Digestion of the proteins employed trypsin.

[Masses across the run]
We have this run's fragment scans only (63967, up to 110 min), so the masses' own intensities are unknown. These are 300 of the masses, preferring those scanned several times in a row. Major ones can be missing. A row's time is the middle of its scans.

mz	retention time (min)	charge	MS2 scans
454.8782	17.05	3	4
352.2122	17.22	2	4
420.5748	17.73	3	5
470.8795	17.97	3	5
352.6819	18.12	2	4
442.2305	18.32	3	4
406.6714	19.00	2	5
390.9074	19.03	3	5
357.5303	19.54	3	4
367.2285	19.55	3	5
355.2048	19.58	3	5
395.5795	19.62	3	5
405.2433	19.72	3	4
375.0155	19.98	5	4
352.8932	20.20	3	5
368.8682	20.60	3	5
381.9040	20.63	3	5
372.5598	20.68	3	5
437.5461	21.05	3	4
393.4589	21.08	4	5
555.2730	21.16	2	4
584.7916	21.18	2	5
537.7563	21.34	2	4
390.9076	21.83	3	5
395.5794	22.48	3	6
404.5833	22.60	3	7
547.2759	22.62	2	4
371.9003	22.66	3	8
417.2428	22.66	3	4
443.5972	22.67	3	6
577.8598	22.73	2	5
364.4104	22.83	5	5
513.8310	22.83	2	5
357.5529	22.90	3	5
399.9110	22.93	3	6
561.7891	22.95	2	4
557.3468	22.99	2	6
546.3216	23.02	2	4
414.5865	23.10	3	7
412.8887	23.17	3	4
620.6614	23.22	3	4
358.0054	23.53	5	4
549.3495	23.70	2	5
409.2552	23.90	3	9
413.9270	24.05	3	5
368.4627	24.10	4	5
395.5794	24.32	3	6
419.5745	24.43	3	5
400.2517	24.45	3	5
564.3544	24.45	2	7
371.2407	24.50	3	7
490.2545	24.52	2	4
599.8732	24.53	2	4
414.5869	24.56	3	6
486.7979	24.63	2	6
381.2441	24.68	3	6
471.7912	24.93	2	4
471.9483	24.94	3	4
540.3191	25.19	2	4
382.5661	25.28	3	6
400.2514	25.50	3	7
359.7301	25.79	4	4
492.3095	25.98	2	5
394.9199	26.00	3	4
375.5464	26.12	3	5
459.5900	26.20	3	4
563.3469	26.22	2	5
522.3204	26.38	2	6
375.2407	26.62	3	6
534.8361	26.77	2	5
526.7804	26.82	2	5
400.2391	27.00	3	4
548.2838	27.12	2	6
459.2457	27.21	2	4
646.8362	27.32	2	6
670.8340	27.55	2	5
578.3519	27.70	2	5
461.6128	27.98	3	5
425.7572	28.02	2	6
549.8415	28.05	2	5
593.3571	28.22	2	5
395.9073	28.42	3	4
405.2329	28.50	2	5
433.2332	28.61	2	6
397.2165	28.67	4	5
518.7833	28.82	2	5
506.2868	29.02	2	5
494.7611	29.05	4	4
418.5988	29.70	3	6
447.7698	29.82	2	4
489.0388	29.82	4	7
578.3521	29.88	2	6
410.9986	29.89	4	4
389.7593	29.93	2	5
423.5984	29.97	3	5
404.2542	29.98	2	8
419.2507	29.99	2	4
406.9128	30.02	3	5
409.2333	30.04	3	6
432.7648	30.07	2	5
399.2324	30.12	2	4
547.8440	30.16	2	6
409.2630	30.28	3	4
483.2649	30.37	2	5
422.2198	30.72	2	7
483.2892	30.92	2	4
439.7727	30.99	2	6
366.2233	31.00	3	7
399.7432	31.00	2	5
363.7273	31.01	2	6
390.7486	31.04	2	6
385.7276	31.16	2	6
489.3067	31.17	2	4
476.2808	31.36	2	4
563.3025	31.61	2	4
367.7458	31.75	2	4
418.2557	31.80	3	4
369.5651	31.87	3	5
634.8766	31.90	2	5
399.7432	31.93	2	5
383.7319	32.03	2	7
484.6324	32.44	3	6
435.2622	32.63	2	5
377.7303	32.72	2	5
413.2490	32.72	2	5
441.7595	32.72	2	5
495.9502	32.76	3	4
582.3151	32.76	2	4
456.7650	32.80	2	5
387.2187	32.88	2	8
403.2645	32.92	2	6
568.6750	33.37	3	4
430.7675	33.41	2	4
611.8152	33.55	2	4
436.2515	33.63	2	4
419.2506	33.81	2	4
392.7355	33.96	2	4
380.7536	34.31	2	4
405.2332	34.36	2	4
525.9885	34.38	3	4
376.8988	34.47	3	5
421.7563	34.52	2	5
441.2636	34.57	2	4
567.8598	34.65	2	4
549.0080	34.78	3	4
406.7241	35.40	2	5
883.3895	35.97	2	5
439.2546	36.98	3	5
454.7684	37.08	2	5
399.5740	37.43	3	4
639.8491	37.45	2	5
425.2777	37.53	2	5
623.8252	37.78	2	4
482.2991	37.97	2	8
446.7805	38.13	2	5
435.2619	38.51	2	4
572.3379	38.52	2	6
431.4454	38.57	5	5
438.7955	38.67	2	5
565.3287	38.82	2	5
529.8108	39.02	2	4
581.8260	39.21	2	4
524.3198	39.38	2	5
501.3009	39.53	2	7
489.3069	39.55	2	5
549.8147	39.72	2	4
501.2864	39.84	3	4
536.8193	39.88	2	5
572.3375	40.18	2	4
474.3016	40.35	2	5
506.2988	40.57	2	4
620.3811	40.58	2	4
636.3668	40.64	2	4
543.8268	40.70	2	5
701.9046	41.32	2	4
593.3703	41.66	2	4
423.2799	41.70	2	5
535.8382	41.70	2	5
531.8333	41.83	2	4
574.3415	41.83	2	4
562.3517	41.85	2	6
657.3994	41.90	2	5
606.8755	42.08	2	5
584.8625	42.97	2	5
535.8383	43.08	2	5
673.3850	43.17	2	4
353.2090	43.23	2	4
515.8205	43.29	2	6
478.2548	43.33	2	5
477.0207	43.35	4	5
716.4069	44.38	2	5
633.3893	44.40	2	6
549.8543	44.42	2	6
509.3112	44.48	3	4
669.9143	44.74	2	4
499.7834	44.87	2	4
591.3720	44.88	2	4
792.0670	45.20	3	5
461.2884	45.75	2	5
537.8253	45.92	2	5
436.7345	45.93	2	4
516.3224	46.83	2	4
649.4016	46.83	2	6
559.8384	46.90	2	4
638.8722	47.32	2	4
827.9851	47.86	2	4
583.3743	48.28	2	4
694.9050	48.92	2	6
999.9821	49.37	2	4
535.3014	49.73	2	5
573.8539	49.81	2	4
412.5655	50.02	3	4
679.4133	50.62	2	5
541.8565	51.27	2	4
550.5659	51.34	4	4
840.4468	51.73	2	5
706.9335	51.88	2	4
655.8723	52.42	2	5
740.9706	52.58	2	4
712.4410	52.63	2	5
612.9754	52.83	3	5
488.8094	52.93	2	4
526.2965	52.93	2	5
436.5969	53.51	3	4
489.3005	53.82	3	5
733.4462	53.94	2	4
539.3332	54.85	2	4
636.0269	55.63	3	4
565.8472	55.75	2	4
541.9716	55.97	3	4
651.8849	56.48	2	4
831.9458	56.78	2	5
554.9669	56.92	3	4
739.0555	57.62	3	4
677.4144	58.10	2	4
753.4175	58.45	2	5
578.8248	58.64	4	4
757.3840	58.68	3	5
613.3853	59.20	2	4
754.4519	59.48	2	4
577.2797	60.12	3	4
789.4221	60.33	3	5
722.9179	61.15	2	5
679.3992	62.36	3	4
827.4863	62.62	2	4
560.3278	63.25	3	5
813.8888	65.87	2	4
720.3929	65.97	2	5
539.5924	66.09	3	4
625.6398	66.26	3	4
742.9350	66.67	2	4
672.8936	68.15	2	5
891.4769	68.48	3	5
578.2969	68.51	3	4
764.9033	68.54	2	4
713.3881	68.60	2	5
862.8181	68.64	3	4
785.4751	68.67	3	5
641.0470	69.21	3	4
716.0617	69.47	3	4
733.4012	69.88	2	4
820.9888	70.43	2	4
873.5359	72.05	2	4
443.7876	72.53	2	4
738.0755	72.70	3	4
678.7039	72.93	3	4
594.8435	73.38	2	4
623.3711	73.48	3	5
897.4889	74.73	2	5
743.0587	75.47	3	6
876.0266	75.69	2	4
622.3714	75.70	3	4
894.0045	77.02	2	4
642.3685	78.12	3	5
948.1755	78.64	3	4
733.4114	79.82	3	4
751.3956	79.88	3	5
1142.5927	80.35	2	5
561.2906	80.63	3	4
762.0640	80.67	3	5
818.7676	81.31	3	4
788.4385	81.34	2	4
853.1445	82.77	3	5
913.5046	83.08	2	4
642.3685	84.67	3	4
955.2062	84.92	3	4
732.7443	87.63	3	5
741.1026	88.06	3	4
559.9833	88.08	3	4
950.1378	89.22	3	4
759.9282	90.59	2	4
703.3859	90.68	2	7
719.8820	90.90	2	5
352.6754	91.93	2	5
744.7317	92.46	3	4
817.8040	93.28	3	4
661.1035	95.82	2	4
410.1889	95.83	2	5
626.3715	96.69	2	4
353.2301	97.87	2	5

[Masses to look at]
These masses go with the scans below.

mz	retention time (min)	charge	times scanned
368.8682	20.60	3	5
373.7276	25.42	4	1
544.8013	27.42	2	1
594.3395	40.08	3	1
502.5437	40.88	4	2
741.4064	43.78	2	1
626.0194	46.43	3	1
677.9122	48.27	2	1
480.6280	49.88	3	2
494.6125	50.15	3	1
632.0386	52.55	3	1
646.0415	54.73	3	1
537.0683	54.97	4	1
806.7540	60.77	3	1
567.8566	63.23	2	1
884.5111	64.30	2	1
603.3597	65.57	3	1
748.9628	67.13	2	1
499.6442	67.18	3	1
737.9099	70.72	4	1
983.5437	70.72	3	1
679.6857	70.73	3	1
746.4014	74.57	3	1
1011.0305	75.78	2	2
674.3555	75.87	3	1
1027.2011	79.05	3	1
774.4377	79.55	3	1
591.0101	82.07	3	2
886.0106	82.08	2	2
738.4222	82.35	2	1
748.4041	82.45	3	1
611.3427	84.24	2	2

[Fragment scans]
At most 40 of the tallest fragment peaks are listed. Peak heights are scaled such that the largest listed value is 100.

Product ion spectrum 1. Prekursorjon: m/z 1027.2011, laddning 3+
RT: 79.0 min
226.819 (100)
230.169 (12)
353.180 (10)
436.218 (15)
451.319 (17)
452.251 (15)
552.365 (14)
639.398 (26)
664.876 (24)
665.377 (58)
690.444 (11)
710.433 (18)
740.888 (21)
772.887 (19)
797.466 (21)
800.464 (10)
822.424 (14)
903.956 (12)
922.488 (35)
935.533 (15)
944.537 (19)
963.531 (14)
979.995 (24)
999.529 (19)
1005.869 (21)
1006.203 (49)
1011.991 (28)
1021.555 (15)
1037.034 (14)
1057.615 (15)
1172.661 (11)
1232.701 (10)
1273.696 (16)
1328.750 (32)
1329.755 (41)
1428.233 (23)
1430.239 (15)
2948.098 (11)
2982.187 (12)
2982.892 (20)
Ion assignments:
y1 +K[TMTpro] 451.319
y2 +T 552.365
y3 +S 639.398
y4 +A 710.433
y5 +S 797.466
y6 +F 944.537
y7 +I 1057.615
y9 +TD 1273.696
b8^2 772.887
b10^2 +YV 903.956
b12^2 +TD 1011.991
p-64^3 1005.869
p-64^3 13C 1006.203
Putative peptide: [TMTpro]-GM[Oxidation]ETK[TMTpro]EEDYVTDIFSASTK[TMTpro]
Est. probability: 50%
Runners-up: [TMTpro]-GM[Oxidation]ETK[TMTpro]EEDYVTDLFSASTK[TMTpro] - 50%

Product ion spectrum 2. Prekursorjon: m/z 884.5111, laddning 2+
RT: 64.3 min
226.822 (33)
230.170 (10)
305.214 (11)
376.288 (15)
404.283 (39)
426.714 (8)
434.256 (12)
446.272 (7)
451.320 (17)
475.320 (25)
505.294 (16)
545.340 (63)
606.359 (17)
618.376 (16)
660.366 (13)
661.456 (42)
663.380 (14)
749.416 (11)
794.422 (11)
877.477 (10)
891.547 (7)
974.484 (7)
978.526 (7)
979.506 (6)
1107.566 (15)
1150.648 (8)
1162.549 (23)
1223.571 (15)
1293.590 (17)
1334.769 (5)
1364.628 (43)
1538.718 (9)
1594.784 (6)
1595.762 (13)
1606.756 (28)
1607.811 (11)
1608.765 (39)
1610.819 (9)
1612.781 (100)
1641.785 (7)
Ion assignments:
y1 +K[TMTpro] 451.320
y3 +PL 661.456
y5 +TE 891.547
y7 +MQ 1150.648
y9 +AI 1334.769
b1 +[TMTpro]-E 434.256
b2 +A 505.294
b3 +I 618.376
b4 +M 749.416
b5 +Q 877.477
b6 +T 978.526
b7 +E 1107.566
intact tag 305.214
Putative peptide: [TMTpro]-EAIMQTEPLK[TMTpro]
Est. probability: 99%
Likely co-fragmented peptide: [TMTpro]-VAMGMGQEDVSALR, 2+, precursor 884.46. Ions: y4 446.272, b2 475.320, y5 545.340, b3 606.359, y6 660.366, b4 663.380, b5 794.422, y9 974.484, b7 979.506, y11 1162.549, b9 1223.571, y12 1293.590, y13 1364.628

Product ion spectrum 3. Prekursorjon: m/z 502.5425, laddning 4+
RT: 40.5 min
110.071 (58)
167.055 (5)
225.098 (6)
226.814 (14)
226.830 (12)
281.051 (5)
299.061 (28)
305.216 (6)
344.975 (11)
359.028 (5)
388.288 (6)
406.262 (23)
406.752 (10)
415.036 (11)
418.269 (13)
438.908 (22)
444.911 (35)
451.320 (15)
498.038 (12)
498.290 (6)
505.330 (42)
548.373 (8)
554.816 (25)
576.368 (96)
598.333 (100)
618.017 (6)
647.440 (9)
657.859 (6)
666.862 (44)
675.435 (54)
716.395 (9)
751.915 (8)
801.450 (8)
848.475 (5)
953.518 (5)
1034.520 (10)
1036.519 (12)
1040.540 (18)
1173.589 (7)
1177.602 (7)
Ion assignments:
y1 +K[TMTpro] 451.320
y4^2 +RDL 418.269
y7^2 +SAD 554.816
y8^2 +S 598.333
y9^2 +H 666.862
y9^3 444.911
y10^2 +V 716.395
y11^2 +A 751.915
y12^2 +V 801.450
b1 +[TMTpro]-T 406.262
b2 +V 505.330
b3 +A 576.368
b4 +V 675.435
b5^2 +H 406.752
y9-18^2 657.859
a3 548.373
a4 647.440
p-18^4 498.038
p-17^4 498.290
HS internal 225.098
Imm-H 110.071
intact tag 305.216
Putative peptide: [TMTpro]-TVAVHSSADRDLK[TMTpro]
Est. probability: 99%

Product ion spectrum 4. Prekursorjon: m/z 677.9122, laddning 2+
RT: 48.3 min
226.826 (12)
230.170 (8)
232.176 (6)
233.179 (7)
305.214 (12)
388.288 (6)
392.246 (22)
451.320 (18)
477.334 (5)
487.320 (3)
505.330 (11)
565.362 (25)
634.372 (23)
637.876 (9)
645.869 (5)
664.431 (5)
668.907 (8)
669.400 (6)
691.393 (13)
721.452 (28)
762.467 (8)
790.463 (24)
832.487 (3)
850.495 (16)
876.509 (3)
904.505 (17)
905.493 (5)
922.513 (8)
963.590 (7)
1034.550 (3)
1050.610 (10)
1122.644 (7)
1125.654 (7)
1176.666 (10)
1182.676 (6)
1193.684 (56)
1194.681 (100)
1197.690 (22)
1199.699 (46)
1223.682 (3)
Ion assignments:
y1 +K[TMTpro] 451.320
y2 +N 565.362
y3 +V 664.431
y4 +G 721.452
y5 +E 850.495
b1 +[TMTpro]-S 392.246
b2 +I 505.330
b3 +E 634.372
b4 +G 691.393
b5 +V 790.463
b6 +N 904.505
y5-18 832.487
b2-18 487.320
a2 477.334
a5 762.467
a6 876.509
p-18^2 668.907
p-17^2 669.400
intact tag 305.214
Putative peptide: [TMTpro]-SIEGVNK[TMTpro]
Est. probability: 99%

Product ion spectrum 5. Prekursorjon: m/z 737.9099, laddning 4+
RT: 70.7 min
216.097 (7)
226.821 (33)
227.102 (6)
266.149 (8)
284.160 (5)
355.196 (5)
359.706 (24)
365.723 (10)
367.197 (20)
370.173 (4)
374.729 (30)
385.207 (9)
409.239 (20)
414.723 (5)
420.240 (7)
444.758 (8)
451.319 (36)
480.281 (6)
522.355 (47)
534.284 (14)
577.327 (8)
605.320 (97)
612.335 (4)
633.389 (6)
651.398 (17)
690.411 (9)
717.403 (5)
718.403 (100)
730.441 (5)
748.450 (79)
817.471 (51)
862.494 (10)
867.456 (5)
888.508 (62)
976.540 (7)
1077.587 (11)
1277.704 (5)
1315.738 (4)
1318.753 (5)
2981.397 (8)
Ion assignments:
y1 +K[TMTpro] 451.319
y2 +A 522.355
y3 +E 651.398
y4 +P 748.450
y4^2 374.729
y5 +N 862.494
y6 +N 976.540
y7 +T 1077.587
y9 +TV 1277.704
b1 +[TMTpro]-D 420.240
b2 +N 534.284
b3 +A 605.320
b4 +I 718.403
b5 +V 817.471
b6 +A 888.508
y3-18 633.389
y4-18 730.441
y4-18^2 365.723
a3 577.327
a4 690.411
NT internal 216.097
PE internal 227.102
PSV-18 internal 266.149
PSV internal 284.160
VAPS internal 355.196
PSVT internal 385.207
PSVTLN internal 612.335
Putative peptide: [TMTpro]-DNAIVAPSVTLNTATVTNNPEAK[TMTpro]
Est. probability: 99%

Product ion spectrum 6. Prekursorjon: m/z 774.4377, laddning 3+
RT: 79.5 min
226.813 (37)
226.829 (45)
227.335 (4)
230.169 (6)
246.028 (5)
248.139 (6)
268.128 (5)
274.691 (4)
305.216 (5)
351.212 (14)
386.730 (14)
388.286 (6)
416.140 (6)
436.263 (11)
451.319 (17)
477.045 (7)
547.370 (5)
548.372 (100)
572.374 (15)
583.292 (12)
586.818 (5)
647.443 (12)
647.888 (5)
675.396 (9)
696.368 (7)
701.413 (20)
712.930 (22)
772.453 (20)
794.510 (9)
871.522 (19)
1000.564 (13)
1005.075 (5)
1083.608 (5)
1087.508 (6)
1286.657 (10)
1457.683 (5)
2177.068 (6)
Ion assignments:
y1 +K[TMTpro] 451.319
y2 +P 548.372
y2^2 274.691
y3 +V 647.443
y4 +F 794.510
b3 +[TMTpro]-PAV 572.374
b4 +E 701.413
b5 +A 772.453
b6 +V 871.522
b7 +E 1000.564
b10 +NGD 1286.657
ENGD internal 416.140
intact tag 305.216
Putative peptide: [TMTpro]-PAVEAVENGDIQFVPK[TMTpro]
Est. probability: 99%

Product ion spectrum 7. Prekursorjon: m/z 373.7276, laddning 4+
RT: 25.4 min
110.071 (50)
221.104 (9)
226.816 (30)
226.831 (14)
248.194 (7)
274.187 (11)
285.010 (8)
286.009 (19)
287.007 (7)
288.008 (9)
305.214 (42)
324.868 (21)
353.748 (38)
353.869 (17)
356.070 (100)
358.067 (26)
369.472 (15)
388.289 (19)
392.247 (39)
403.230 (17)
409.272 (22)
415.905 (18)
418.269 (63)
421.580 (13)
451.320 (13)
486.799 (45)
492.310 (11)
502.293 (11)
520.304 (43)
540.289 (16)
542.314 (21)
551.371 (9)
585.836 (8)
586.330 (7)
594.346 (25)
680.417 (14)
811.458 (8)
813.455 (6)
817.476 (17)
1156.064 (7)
Ion assignments:
y1 +K[TMTpro] 451.320
y3^2 +VR 353.748
y4^2 +E 418.269
y5^2 +H 486.799
y5^3 324.868
b1 +[TMTpro]-S 392.247
b2 +Q 520.304
y6-17^2 542.314
b2-18 502.293
a2 492.310
p-17^4 369.472
Imm-H 110.071
intact tag 305.214
Putative peptide: [TMTpro]-SQHEVRK[TMTpro]
Est. probability: 99%

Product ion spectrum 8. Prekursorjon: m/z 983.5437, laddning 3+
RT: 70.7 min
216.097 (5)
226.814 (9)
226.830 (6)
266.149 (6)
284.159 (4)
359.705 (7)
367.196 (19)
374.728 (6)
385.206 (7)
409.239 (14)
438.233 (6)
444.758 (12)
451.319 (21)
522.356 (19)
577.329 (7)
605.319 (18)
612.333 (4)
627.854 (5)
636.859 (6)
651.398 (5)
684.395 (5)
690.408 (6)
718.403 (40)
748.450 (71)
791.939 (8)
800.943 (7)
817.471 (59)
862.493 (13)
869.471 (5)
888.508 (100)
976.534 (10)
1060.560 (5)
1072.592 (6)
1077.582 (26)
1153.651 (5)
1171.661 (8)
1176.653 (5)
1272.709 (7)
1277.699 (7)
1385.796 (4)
Same neutral mass as scan 5, in a different charge state and at about the same time. Recurring here: that scan's y2, y3, y4, y4^2, y5, y6, y7 and y9.
Ion assignments:
y1 +K[TMTpro] 451.319
y2 +A 522.356
y3 +E 651.398
y4 +P 748.450
y4^2 374.728
y5 +N 862.493
y6 +N 976.534
y7 +T 1077.582
y8 +V 1176.653
y9 +T 1277.699
b3 +[TMTpro]-DNA 605.319
b4 +I 718.403
b5 +V 817.471
b6 +A 888.508
b8 +PS 1072.592
b9 +V 1171.661
b10 +T 1272.709
b11 +L 1385.796
y7-17 1060.560
b9-18 1153.651
a3 577.329
a4 690.408
NT internal 216.097
PSV-18 internal 266.149
PSV internal 284.159
PSVT internal 385.206
PSVTLN internal 612.333
Putative peptide: [TMTpro]-DNAIVAPSVTLNTATVTNNPEAK[TMTpro]
Est. probability: 99%

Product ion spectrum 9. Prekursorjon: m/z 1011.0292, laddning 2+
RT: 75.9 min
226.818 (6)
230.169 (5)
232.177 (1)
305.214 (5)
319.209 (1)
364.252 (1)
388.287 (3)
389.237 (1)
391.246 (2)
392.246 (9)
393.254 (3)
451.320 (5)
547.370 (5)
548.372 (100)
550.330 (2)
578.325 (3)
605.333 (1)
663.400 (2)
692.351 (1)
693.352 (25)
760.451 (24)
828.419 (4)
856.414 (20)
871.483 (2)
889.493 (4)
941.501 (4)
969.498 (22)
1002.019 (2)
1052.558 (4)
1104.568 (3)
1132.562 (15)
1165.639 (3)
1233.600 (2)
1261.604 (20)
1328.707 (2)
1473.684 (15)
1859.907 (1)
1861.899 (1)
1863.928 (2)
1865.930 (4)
Ion assignments:
y1 +K[TMTpro] 451.320
y2 +P 548.372
y3 +D 663.400
y4 +P 760.451
y5 +E 889.493
y6 +Y 1052.558
y7 +L 1165.639
y8 +Y 1328.707
b1 +[TMTpro]-S 392.246
b2 +W 578.325
b3 +D 693.352
b4 +Y 856.414
b5 +L 969.498
b6 +Y 1132.562
b7 +E 1261.604
b9 +PD 1473.684
y5-18 871.483
a1 364.252
a2 550.330
a4 828.419
a5 941.501
a6 1104.568
p-18^2 1002.019
intact tag 305.214
Putative peptide: [TMTpro]-SWDYLYEPDPK[TMTpro]
Est. probability: 99%

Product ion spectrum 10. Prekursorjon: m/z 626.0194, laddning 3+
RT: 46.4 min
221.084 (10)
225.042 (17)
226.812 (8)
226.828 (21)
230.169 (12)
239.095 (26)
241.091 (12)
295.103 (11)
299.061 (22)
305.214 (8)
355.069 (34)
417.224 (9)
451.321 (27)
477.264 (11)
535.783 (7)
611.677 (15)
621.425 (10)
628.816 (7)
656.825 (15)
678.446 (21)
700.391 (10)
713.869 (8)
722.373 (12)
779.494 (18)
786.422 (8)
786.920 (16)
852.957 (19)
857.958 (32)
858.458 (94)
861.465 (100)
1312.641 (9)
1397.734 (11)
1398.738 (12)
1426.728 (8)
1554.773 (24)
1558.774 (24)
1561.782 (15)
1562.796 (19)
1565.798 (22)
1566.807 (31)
Ion assignments:
y1 +K[TMTpro] 451.321
y3 +GL 621.425
y4 +G 678.446
y5 +T 779.494
y10^2 700.391
b2 +[TMTpro]-GD 477.264
b5^2 +RAE 417.224
b10 1312.641
b10^2 656.825
intact tag 305.214
Putative peptide: [TMTpro]-GDRAETYTGGLK[TMTpro]
Est. probability: 99%

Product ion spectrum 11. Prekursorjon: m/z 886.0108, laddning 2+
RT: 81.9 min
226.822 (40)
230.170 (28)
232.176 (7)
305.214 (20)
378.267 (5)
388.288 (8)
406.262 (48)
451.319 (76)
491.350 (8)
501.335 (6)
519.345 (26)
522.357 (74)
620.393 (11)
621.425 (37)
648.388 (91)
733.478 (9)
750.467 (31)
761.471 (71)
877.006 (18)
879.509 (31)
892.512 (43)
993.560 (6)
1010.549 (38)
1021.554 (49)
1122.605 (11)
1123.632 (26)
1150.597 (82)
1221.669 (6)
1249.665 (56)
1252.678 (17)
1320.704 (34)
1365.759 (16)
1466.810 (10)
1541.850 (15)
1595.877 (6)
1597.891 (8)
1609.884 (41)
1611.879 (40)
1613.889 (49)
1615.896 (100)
Ion assignments:
y1 +K[TMTpro] 451.319
y2 +A 522.357
y3 +V 621.425
y4 +E 750.467
y5 +E 879.509
y6 +M 1010.549
y7 +L 1123.632
y8 +E 1252.678
y9 +L 1365.759
b1 +[TMTpro]-T 406.262
b2 +L 519.345
b3 +E 648.388
b4 +L 761.471
b5 +M 892.512
b6 +E 1021.554
b7 +E 1150.597
b8 +V 1249.665
b9 +A 1320.704
b2-18 501.335
a1 378.267
a2 491.350
a3 620.393
a4 733.478
a6 993.560
a7 1122.605
a8 1221.669
p-18^2 877.006
intact tag 305.214
Putative peptide: [TMTpro]-TLELMEEVAK[TMTpro]
Est. probability: 99%

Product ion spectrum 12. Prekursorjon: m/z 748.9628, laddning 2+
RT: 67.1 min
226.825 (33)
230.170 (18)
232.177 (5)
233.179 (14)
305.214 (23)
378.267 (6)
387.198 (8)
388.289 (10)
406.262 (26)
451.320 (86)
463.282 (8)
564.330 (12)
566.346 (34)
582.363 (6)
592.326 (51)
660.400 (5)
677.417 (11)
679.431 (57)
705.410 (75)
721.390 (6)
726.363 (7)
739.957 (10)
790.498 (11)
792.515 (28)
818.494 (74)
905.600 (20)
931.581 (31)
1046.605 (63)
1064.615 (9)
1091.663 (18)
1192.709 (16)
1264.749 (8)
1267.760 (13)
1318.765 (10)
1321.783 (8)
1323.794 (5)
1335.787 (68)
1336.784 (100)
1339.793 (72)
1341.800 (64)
Ion assignments:
y1 +K[TMTpro] 451.320
y2 +D 566.346
y3 +L 679.431
y4 +I 792.515
y5 +L 905.600
y7 +GE 1091.663
b1 +[TMTpro]-T 406.262
b2 +G 463.282
b3 +E 592.326
b4 +L 705.410
b5 +I 818.494
b6 +L 931.581
b7 +D 1046.605
a1 378.267
a3 564.330
a4 677.417
a5 790.498
p-18^2 739.957
intact tag 305.214
Putative peptide: [TMTpro]-TGELILDK[TMTpro]
Est. probability: 99%

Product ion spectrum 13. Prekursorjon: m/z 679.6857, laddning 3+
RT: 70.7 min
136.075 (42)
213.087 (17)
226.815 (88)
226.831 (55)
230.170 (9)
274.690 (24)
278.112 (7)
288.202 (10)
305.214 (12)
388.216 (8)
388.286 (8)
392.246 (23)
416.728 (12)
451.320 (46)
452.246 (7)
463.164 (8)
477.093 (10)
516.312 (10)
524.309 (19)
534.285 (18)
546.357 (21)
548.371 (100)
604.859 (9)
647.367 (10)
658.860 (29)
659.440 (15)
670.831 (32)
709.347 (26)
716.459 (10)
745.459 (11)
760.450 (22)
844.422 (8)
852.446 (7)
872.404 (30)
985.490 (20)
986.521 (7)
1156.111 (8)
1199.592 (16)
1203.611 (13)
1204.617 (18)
Compared with scan 9, this peptide measures about 15.99 Da heavier. Shared peaks include scan 9's b1, y1, y2 and y4. Moved by the same mass: that scan's b3 to 709.347, b4 to 872.404, b5 to 985.490.
Ion assignments:
y1 +K[TMTpro] 451.320
y2 +P 548.371
y2^2 274.690
y4 +PD 760.450
b1 +[TMTpro]-S 392.246
b3 +W[Oxidation]D 709.347
b4 +Y 872.404
b5 +L 985.490
Imm-Y 136.075
intact tag 305.214
Putative peptide: [TMTpro]-SW[Oxidation]DYLYEPDPK[TMTpro]
Est. probability: 75%

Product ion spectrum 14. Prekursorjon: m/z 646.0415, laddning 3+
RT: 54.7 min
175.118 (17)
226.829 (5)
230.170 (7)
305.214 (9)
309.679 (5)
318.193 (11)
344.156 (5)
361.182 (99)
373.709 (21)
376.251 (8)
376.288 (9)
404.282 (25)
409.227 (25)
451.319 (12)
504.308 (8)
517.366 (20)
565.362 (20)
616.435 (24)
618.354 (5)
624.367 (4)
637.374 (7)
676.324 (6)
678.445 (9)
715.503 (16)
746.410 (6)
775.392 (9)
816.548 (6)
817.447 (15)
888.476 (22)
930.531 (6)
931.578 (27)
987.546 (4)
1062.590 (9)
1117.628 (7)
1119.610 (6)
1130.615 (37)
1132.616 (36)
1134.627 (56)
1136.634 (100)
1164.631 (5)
Ion assignments:
y1 +K[TMTpro] 451.319
y2 +N 565.362
y3 +L 678.445
b1 +[TMTpro]-A 376.251
b2 +Q 504.308
b3 +N 618.354
b4 +Q 746.410
b5 +A 817.447
b6 +L 930.531
b8 +AE 1130.615
intact tag 305.214
Putative peptide: [TMTpro]-AQNQALAEQLNK[TMTpro]
Est. probability: 99%

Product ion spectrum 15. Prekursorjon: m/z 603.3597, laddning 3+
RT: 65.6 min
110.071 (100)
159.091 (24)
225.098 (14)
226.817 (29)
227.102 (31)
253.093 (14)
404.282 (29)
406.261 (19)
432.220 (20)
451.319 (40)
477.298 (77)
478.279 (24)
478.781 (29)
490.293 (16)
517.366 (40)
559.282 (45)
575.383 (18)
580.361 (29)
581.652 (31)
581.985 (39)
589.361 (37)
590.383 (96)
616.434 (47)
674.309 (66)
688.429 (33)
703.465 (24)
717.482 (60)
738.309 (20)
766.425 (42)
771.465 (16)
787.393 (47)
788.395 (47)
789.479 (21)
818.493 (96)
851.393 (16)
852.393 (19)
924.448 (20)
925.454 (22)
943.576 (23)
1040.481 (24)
Ion assignments:
y1 +K[TMTpro] 451.319
y2 +Q[Deamidated] 580.361
y4 +GE 766.425
b1 +[TMTpro]-V 404.282
b2 +I 517.366
b3 +V 616.434
b4 +T 717.482
b6 +PE 943.576
Putative peptide: [TMTpro]-VIVTPEVGEQ[Deamidated]K[TMTpro]
Est. probability: 99%

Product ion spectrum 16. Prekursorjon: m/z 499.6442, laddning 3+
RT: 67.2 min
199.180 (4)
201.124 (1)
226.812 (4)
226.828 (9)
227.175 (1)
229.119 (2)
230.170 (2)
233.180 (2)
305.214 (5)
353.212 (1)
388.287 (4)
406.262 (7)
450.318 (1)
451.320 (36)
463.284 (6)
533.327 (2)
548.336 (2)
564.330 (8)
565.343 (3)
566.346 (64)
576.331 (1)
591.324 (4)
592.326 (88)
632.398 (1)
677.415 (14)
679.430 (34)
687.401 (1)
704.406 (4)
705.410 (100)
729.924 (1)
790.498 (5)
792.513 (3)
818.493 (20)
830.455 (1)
Same neutral mass as scan 12, in a different charge state and at about the same time. Recurring here: scan 12's b2, b3, b4, b5, y1, y2, y3 and y4.
Ion assignments:
y1 +K[TMTpro] 451.320
y2 +D 566.346
y3 +L 679.430
y4 +I 792.513
b1 +[TMTpro]-T 406.262
b2 +G 463.284
b3 +E 592.326
b4 +L 705.410
b5 +I 818.493
y2-18 548.336
b4-18 687.401
a3 564.330
a4 677.415
a5 790.498
LI-28 internal 199.180
LD-28 internal 201.124
LI internal 227.175
LD internal 229.119
intact tag 305.214
Putative peptide: [TMTpro]-TGELILDK[TMTpro]
Est. probability: 99%

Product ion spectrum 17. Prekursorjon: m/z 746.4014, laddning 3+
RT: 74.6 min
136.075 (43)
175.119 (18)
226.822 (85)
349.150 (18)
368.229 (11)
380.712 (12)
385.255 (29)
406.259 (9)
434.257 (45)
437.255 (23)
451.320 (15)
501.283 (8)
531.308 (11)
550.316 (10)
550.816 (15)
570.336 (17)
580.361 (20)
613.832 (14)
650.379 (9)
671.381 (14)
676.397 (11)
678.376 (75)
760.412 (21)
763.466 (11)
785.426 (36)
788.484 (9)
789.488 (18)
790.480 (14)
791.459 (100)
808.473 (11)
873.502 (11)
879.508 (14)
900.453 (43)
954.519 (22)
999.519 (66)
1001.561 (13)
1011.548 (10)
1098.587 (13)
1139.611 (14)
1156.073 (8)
Ion assignments:
y1 +R 175.119
y3 +PI 385.255
y5 +GQ 570.336
y6 +T 671.381
y7 +N 785.426
y8 +D 900.453
y9 +V 999.519
y10 +V 1098.587
y11^2 +Q 613.832
b1 +[TMTpro]-E 434.257
b2 +P 531.308
b3 +F 678.376
b4 +L 791.459
b5 +Y 954.519
b6 +G 1011.548
b7 +Q 1139.611
y3-17 368.229
a1 406.259
a3 650.379
a4 763.466
YGQ internal 349.150
Imm-Y 136.075
Putative peptide: [TMTpro]-EPFLYGQVVDNTGQPIR
Est. probability: 99%
Likely co-fragmented peptide: [TMTpro]-TPQELQVM[Oxidation]IAEVEK[TMTpro], 3+, precursor 747.09. Ions: y1 451.320, y2 580.361, b4 760.412, y4 808.473, b5 873.502, y5 879.508, b6 1001.561

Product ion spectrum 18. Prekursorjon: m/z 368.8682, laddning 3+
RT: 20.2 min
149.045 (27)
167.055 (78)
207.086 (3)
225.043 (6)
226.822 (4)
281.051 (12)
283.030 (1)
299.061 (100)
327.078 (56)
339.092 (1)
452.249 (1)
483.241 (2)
Ion assignments:
y4 483.241
b1 +[TMTpro]-M[Oxidation] 452.249
Putative peptide: [TMTpro]-M[Oxidation]AVNGHR
Est. probability: 90%

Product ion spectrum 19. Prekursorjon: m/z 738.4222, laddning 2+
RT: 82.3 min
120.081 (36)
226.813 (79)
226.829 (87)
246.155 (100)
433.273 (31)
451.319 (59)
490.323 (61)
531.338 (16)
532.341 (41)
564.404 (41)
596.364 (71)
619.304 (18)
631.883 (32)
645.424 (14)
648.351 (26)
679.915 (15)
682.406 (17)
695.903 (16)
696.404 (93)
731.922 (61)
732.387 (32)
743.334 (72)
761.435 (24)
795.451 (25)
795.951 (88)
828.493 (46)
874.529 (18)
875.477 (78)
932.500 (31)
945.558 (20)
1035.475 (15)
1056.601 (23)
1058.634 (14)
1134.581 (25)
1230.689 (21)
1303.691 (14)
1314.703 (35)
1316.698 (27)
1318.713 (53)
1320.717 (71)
Ion assignments:
y2 +AR 246.155
y8 828.493
y10 +LD 1056.601
b3 +[TMTpro]-DLD 648.351
b4 +L 761.435
b5 +L 874.529
b6 +A 945.558
b7 +L 1058.634
b9 +GD 1230.689
Putative peptide: [TMTpro]-DLDLLALGDAR
Est. probability: 99%
Likely co-fragmented peptide: [TMTpro]-LK[TMTpro]EPDAEAQVQMATVLISEDR, 4+, precursor 738.66. Ions: y5 619.304, y6 732.387, y8 932.500, y10 1134.581

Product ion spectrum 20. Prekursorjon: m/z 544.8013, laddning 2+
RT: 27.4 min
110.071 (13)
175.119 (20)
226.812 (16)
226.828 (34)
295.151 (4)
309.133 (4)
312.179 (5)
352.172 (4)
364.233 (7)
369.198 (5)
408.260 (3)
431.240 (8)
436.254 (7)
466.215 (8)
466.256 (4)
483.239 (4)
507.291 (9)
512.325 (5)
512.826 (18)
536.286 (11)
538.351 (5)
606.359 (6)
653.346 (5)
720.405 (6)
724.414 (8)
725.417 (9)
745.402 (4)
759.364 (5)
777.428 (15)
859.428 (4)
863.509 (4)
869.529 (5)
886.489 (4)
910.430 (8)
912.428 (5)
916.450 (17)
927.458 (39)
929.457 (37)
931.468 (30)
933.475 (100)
Ion assignments:
y1 +R 175.119
y2 +H 312.179
y3 +G 369.198
y4 +N 483.239
y6 +AV 653.346
b1 +[TMTpro]-M 436.254
b2 +A 507.291
b3 +V 606.359
b4 +N 720.405
b5 +G 777.428
y2-17 295.151
y3-17 352.172
y4-17 466.215
a1 408.260
p-17^2 536.286
NGH internal 309.133
Imm-H 110.071
Putative peptide: [TMTpro]-MAVNGHR
Est. probability: 99%

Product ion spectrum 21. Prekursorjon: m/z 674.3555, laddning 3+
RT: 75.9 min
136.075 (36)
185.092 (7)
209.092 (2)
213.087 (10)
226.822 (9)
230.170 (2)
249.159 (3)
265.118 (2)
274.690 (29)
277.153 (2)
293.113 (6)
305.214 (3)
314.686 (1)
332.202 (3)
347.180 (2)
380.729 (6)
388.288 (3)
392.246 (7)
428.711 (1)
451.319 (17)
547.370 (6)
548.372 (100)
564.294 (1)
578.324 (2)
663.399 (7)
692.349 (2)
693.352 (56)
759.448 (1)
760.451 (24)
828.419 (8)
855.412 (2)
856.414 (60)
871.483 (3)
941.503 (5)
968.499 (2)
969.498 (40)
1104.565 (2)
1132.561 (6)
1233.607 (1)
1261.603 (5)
The same neutral mass as scan 9, at another charge and at about the same time. The peaks in common include that scan's b4, b5, b6, b7, y1, y2, y3 and y4.
Ion assignments:
y1 +K[TMTpro] 451.319
y2 +P 548.372
y2^2 274.690
y3 +D 663.399
y3^2 332.202
y4 +P 760.451
y4^2 380.729
b1 +[TMTpro]-S 392.246
b2 +W 578.324
b3 +D 693.352
b4 +Y 856.414
b5 +L 969.498
b6 +Y 1132.561
b7 +E 1261.603
y5-18 871.483
a4 828.419
a5 941.503
a6 1104.565
a7 1233.607
PD-28 internal 185.092
PD internal 213.087
YL-28 internal 249.159
YE-28 internal 265.118
YL internal 277.153
YE internal 293.113
Imm-Y 136.075
intact tag 305.214
Putative peptide: [TMTpro]-SWDYLYEPDPK[TMTpro]
Est. probability: 99%

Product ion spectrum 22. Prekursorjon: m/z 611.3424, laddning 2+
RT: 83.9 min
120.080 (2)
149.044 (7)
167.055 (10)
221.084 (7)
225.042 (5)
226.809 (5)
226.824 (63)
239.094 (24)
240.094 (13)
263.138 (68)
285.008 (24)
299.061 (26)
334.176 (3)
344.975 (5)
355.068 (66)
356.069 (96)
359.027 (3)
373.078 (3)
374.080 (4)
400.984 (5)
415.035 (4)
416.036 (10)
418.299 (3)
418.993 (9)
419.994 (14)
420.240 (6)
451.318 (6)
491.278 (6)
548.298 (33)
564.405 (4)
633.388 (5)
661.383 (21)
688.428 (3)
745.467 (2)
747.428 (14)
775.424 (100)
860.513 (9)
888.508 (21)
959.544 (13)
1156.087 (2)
Ion assignments:
y2 +PF 263.138
y3 +A 334.176
b1 +[TMTpro]-D 420.240
b2 +A 491.278
b3 +G 548.298
b4 +L 661.383
b5 +N 775.424
b6 +I 888.508
b7 +A 959.544
a4 633.388
a5 747.428
a6 860.513
Imm-F 120.080
Putative peptide: [TMTpro]-DAGLNIAPF
Est. probability: 99%

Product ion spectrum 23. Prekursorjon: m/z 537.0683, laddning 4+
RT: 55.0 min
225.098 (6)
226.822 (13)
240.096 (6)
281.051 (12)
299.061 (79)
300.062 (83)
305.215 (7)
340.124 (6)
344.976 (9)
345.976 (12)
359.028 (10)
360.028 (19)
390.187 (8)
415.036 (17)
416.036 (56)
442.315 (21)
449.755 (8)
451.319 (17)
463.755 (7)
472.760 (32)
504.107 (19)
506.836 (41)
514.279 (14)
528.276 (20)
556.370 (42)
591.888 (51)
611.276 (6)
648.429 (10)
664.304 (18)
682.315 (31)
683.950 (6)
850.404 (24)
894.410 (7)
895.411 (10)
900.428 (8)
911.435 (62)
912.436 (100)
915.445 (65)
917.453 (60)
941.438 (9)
Ion assignments:
y1 +K[TMTpro] 451.319
y2^2 +K[TMTpro] 442.315
y3^2 +E 506.836
y4^2 +V 556.370
y5^2 +A 591.888
y6^2 +I 648.429
y7^2 +A 683.950
b2 +SH 225.098
b3 +D 340.124
b6 +GLT 611.276
b7 +A 682.315
b8^2 +P 390.187
b9 +A 850.404
b7-18 664.304
intact tag 305.215
Putative peptide: SHDGLTAPAIAVEK[TMTpro]K[TMTpro]
Est. probability: 99%

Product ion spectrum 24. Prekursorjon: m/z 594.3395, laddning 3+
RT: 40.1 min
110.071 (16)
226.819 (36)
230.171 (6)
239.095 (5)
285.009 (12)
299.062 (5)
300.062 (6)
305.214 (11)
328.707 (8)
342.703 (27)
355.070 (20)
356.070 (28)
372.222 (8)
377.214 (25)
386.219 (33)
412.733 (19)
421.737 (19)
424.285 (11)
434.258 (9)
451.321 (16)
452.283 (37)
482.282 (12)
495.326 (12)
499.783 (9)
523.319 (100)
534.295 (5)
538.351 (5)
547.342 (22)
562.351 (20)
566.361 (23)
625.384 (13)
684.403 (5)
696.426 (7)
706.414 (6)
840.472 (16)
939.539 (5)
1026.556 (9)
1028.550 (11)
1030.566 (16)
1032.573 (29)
Ion assignments:
y1 +K[TMTpro] 451.321
y2 +S 538.351
y3 +S 625.384
y4 +A 696.426
y6 +GS 840.472
y7 +V 939.539
b1 +[TMTpro]-E 434.258
b2 +I 547.342
b3 +H 684.403
b3^2 342.703
b4^2 +S 386.219
b5^2 +A 421.737
b7^2 +VG 499.783
b4-18^2 377.214
b5-18^2 412.733
b8-18^2 534.295
Imm-H 110.071
intact tag 305.214
Putative peptide: [TMTpro]-EIHSAVGSASSK[TMTpro]
Est. probability: 99%

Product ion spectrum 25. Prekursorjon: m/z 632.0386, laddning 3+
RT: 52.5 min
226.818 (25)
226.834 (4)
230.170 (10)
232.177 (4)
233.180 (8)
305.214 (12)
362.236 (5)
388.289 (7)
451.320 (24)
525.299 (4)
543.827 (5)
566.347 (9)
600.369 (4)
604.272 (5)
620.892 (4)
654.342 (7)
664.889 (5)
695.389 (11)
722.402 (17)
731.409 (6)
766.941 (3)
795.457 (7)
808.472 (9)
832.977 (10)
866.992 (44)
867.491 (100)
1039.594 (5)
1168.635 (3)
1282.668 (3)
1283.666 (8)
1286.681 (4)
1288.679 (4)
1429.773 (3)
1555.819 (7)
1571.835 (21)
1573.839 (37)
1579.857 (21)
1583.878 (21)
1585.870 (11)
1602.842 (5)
Ion assignments:
y1 +K[TMTpro] 451.320
y2 +D 566.347
y3 +E 695.389
y4 +L 808.472
y5^2 +K[TMTpro] 620.892
y7^2 +YE 766.941
b1 +[TMTpro]-G 362.236
b2 +Y 525.299
b3 +E 654.342
b4^2 +K[TMTpro] 543.827
b5^2 +L 600.369
b6^2 +E 664.889
b7^2 +D 722.402
intact tag 305.214
Putative peptide: [TMTpro]-GYEK[TMTpro]LEDK[TMTpro]
Est. probability: 99%

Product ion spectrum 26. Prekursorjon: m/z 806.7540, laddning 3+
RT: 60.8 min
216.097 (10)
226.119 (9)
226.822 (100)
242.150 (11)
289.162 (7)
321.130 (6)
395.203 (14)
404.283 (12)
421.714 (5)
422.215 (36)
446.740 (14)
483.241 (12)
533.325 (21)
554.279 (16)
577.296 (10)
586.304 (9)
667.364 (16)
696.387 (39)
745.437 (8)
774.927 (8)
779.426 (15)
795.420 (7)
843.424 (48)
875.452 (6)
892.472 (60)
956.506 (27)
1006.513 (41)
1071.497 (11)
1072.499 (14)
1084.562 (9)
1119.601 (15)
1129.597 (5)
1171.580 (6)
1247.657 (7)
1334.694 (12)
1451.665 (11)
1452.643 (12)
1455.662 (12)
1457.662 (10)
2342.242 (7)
Ion assignments:
y3 +GGR 289.162
y5 +GH 483.241
y6 +A 554.279
y7 +L 667.364
y8 +Q 795.420
y9 +P 892.472
y9^2 446.740
y10 +N 1006.513
y11 +I 1119.601
y12 +Q 1247.657
y13 +S 1334.694
b1 +[TMTpro]-V 404.283
b2 +E 533.325
b3 +Y 696.387
b4 +M[Oxidation] 843.424
b5 +L 956.506
b6 +Q 1084.562
y9-17 875.452
b4-64 779.426
QS internal 216.097
PQ internal 226.119
LQ internal 242.150
Putative peptide: [TMTpro]-VEYM[Oxidation]LQSQINPQLAGHGGR
Est. probability: 99%

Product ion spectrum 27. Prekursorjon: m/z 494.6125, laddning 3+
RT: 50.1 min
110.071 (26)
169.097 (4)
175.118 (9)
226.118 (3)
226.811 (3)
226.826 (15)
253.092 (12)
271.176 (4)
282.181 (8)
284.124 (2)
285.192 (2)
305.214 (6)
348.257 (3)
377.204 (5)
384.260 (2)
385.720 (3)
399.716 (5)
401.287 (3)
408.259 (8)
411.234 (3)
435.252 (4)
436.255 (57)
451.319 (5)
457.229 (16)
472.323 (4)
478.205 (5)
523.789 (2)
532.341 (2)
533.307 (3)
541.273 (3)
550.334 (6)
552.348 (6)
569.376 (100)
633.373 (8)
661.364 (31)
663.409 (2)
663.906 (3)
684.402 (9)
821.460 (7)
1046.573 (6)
Ion assignments:
y1 +R 175.118
y3 +LL 401.287
y4 +A 472.323
y5 +P 569.376
y5^2 285.192
y6 +D 684.402
y7 +H 821.460
y7^2 411.234
y9 +PQ 1046.573
y9^2 523.789
b1 +[TMTpro]-M 436.255
b2 +P 533.307
b3 +Q 661.364
b4^2 +H 399.716
b5^2 +D 457.229
b7^2 +PA 541.273
y2-17 271.176
y3-17 384.260
y5-17 552.348
a1 408.259
a3 633.373
PA internal 169.097
PQ internal 226.118
HD internal 253.092
PAL internal 282.181
DPA internal 284.124
PQHD internal 478.205
Imm-H 110.071
intact tag 305.214
Putative peptide: [TMTpro]-MPQHDPALLR
Est. probability: 99%

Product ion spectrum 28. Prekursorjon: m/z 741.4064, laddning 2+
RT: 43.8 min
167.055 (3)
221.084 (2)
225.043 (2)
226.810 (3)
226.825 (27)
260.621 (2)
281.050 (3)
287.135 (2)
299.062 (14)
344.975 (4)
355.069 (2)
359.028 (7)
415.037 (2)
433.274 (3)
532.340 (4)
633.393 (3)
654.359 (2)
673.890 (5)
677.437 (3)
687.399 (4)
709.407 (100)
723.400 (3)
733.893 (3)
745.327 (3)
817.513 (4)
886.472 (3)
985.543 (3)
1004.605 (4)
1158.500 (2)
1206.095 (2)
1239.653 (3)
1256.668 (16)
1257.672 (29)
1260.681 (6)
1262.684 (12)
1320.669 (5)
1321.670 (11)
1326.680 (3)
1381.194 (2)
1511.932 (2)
Ion assignments:
b2 +[TMTpro]-GA 433.274
b3 +V 532.340
b4 +T 633.393
b6 +IA 817.513
y9-64 886.472
y10-64 985.543
p-64^2 709.407
Putative peptide: [TMTpro]-GAVTIATNM[Oxidation]AGR
Est. probability: 90%

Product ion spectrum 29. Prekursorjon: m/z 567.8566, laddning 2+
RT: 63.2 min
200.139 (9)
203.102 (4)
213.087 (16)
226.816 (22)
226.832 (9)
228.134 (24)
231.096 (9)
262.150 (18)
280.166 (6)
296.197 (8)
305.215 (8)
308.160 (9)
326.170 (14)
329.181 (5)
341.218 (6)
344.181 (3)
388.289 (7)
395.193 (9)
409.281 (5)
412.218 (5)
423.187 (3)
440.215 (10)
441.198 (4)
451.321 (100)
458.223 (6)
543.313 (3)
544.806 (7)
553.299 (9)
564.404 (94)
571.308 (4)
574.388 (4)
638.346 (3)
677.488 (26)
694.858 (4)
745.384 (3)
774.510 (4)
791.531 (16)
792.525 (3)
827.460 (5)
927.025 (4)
Ion assignments:
y1 +K[TMTpro] 451.321
y2 +L 564.404
y3 +L 677.488
y4 +N 791.531
b2 +ET 231.096
b3 +L 344.181
b4 +N 458.223
b5 +L 571.308
y4-17 774.510
b2-18 213.087
b3-18 326.170
b4-18 440.215
b4-17 441.198
b5-18 553.299
a2 203.102
a5 543.313
LN-28 internal 200.139
LN internal 228.134
TLN internal 329.181
LNL internal 341.218
intact tag 305.215
Putative peptide: ETLNLLK[TMTpro]
Est. probability: 99%

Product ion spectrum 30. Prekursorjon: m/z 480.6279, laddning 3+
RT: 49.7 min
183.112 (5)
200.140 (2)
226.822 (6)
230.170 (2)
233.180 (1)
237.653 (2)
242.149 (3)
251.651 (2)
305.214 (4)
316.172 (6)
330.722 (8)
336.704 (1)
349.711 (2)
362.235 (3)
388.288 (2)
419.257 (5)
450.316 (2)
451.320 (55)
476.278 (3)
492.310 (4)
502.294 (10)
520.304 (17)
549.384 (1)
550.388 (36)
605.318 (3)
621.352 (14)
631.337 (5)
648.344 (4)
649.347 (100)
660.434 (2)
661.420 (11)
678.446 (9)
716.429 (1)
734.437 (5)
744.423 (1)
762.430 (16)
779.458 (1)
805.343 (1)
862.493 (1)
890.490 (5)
Ion assignments:
y1 +K[TMTpro] 451.320
y2 +V 550.388
y3 +Q 678.446
b1 +[TMTpro]-G 362.235
b2 +G 419.257
b3 +T 520.304
b4 +E 649.347
b5 +I 762.430
b6 +Q 890.490
y3-18 660.434
y3-17 661.420
b3-18 502.294
b4-18 631.337
b5-18 744.423
a3 492.310
a4 621.352
a5 734.437
a6 862.493
IQ internal 242.149
intact tag 305.214
Putative peptide: [TMTpro]-GGTEIQVK[TMTpro]
Est. probability: 99%

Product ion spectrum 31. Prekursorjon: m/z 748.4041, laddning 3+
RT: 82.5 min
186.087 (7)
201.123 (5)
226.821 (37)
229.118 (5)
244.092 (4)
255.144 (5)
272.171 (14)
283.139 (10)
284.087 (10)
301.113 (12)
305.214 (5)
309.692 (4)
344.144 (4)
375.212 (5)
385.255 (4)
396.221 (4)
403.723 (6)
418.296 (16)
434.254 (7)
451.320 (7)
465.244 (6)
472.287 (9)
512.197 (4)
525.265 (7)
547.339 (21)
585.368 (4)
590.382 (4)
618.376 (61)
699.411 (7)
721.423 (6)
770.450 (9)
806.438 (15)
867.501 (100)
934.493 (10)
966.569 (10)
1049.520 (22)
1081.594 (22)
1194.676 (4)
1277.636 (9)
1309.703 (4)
Ion assignments:
y2 +PR 272.171
y3 +L 385.255
y4 +S 472.287
y5 +I 585.368
y6 +N 699.411
y7 +A 770.450
y8 +P 867.501
y8^2 434.254
y9 +V 966.569
y10 +D 1081.594
y11 +I 1194.676
y12 +D 1309.703
b1 +[TMTpro]-I 418.296
b2 +E 547.339
b3 +A 618.376
b5 +MG 806.438
b6 +Q 934.493
b7 +D 1049.520
b9 +ID 1277.636
y2-17 255.144
a3 590.382
GQ internal 186.087
IS internal 201.123
DI internal 229.118
QD internal 244.092
PAN internal 283.139
GQD internal 301.113
DID internal 344.144
PANI internal 396.221
intact tag 305.214
Putative peptide: [TMTpro]-IEAMGQDIDVPANISLPR
Est. probability: 99%

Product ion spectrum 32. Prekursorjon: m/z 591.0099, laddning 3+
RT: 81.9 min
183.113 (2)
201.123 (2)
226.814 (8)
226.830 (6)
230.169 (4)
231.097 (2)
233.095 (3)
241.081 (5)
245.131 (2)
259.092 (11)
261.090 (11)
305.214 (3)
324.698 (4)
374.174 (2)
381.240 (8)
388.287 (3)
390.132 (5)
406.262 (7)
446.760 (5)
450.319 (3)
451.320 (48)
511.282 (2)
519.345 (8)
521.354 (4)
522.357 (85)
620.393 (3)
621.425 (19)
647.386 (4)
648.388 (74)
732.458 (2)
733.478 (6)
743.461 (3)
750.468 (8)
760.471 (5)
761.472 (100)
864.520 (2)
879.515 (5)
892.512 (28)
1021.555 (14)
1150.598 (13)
Same neutral mass as scan 11, in a different charge state and at about the same time. Recurring here: that scan's b5, b6, b7, y1, y2, y3, y4 and y5.
Ion assignments:
y1 +K[TMTpro] 451.320
y2 +A 522.357
y3 +V 621.425
y4 +E 750.468
y5 +E 879.515
b1 +[TMTpro]-T 406.262
b2 +L 519.345
b3 +E 648.388
b4 +L 761.472
b5 +M 892.512
b6 +E 1021.555
b7 +E 1150.598
y4-18 732.458
b4-18 743.461
a3 620.393
a4 733.478
a5 864.520
EE-28 internal 231.097
ME-28 internal 233.095
EE-18 internal 241.081
LM internal 245.131
EE internal 259.092
ME internal 261.090
ELM internal 374.174
MEE internal 390.132
intact tag 305.214
Putative peptide: [TMTpro]-TLELMEEVAK[TMTpro]
Est. probability: 99%

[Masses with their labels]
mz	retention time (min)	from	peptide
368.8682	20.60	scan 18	[TMTpro]-M[Oxidation]AVNGHR
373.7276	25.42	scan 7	[TMTpro]-SQHEVRK[TMTpro]
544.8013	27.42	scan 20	[TMTpro]-MAVNGHR
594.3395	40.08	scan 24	[TMTpro]-EIHSAVGSASSK[TMTpro]
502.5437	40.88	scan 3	[TMTpro]-TVAVHSSADRDLK[TMTpro]
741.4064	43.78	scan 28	[TMTpro]-GAVTIATNM[Oxidation]AGR
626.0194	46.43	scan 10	[TMTpro]-GDRAETYTGGLK[TMTpro]
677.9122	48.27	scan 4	[TMTpro]-SIEGVNK[TMTpro]
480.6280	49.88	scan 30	[TMTpro]-GGTEIQVK[TMTpro]
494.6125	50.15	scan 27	[TMTpro]-MPQHDPALLR
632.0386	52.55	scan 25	[TMTpro]-GYEK[TMTpro]LEDK[TMTpro]
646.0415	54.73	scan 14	[TMTpro]-AQNQALAEQLNK[TMTpro]
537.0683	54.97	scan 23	SHDGLTAPAIAVEK[TMTpro]K[TMTpro]
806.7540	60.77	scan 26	[TMTpro]-VEYM[Oxidation]LQSQINPQLAGHGGR
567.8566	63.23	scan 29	ETLNLLK[TMTpro]
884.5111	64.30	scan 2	[TMTpro]-EAIMQTEPLK[TMTpro]
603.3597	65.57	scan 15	[TMTpro]-VIVTPEVGEQ[Deamidated]K[TMTpro]
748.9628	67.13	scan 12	[TMTpro]-TGELILDK[TMTpro]
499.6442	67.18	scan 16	[TMTpro]-TGELILDK[TMTpro]
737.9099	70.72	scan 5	[TMTpro]-DNAIVAPSVTLNTATVTNNPEAK[TMTpro]
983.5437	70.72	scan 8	[TMTpro]-DNAIVAPSVTLNTATVTNNPEAK[TMTpro]
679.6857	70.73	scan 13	[TMTpro]-SW[Oxidation]DYLYEPDPK[TMTpro] (uncertain)
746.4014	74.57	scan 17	[TMTpro]-EPFLYGQVVDNTGQPIR
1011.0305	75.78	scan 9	[TMTpro]-SWDYLYEPDPK[TMTpro]
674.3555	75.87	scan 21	[TMTpro]-SWDYLYEPDPK[TMTpro]
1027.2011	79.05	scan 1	[TMTpro]-GM[Oxidation]ETK[TMTpro]EEDYVTDIFSASTK[TMTpro] (I or L uncertain)
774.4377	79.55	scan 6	[TMTpro]-PAVEAVENGDIQFVPK[TMTpro]
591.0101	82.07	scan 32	[TMTpro]-TLELMEEVAK[TMTpro]
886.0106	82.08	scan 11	[TMTpro]-TLELMEEVAK[TMTpro]
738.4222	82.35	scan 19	[TMTpro]-DLDLLALGDAR
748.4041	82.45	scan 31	[TMTpro]-IEAMGQDIDVPANISLPR
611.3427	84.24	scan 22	[TMTpro]-DAGLNIAPF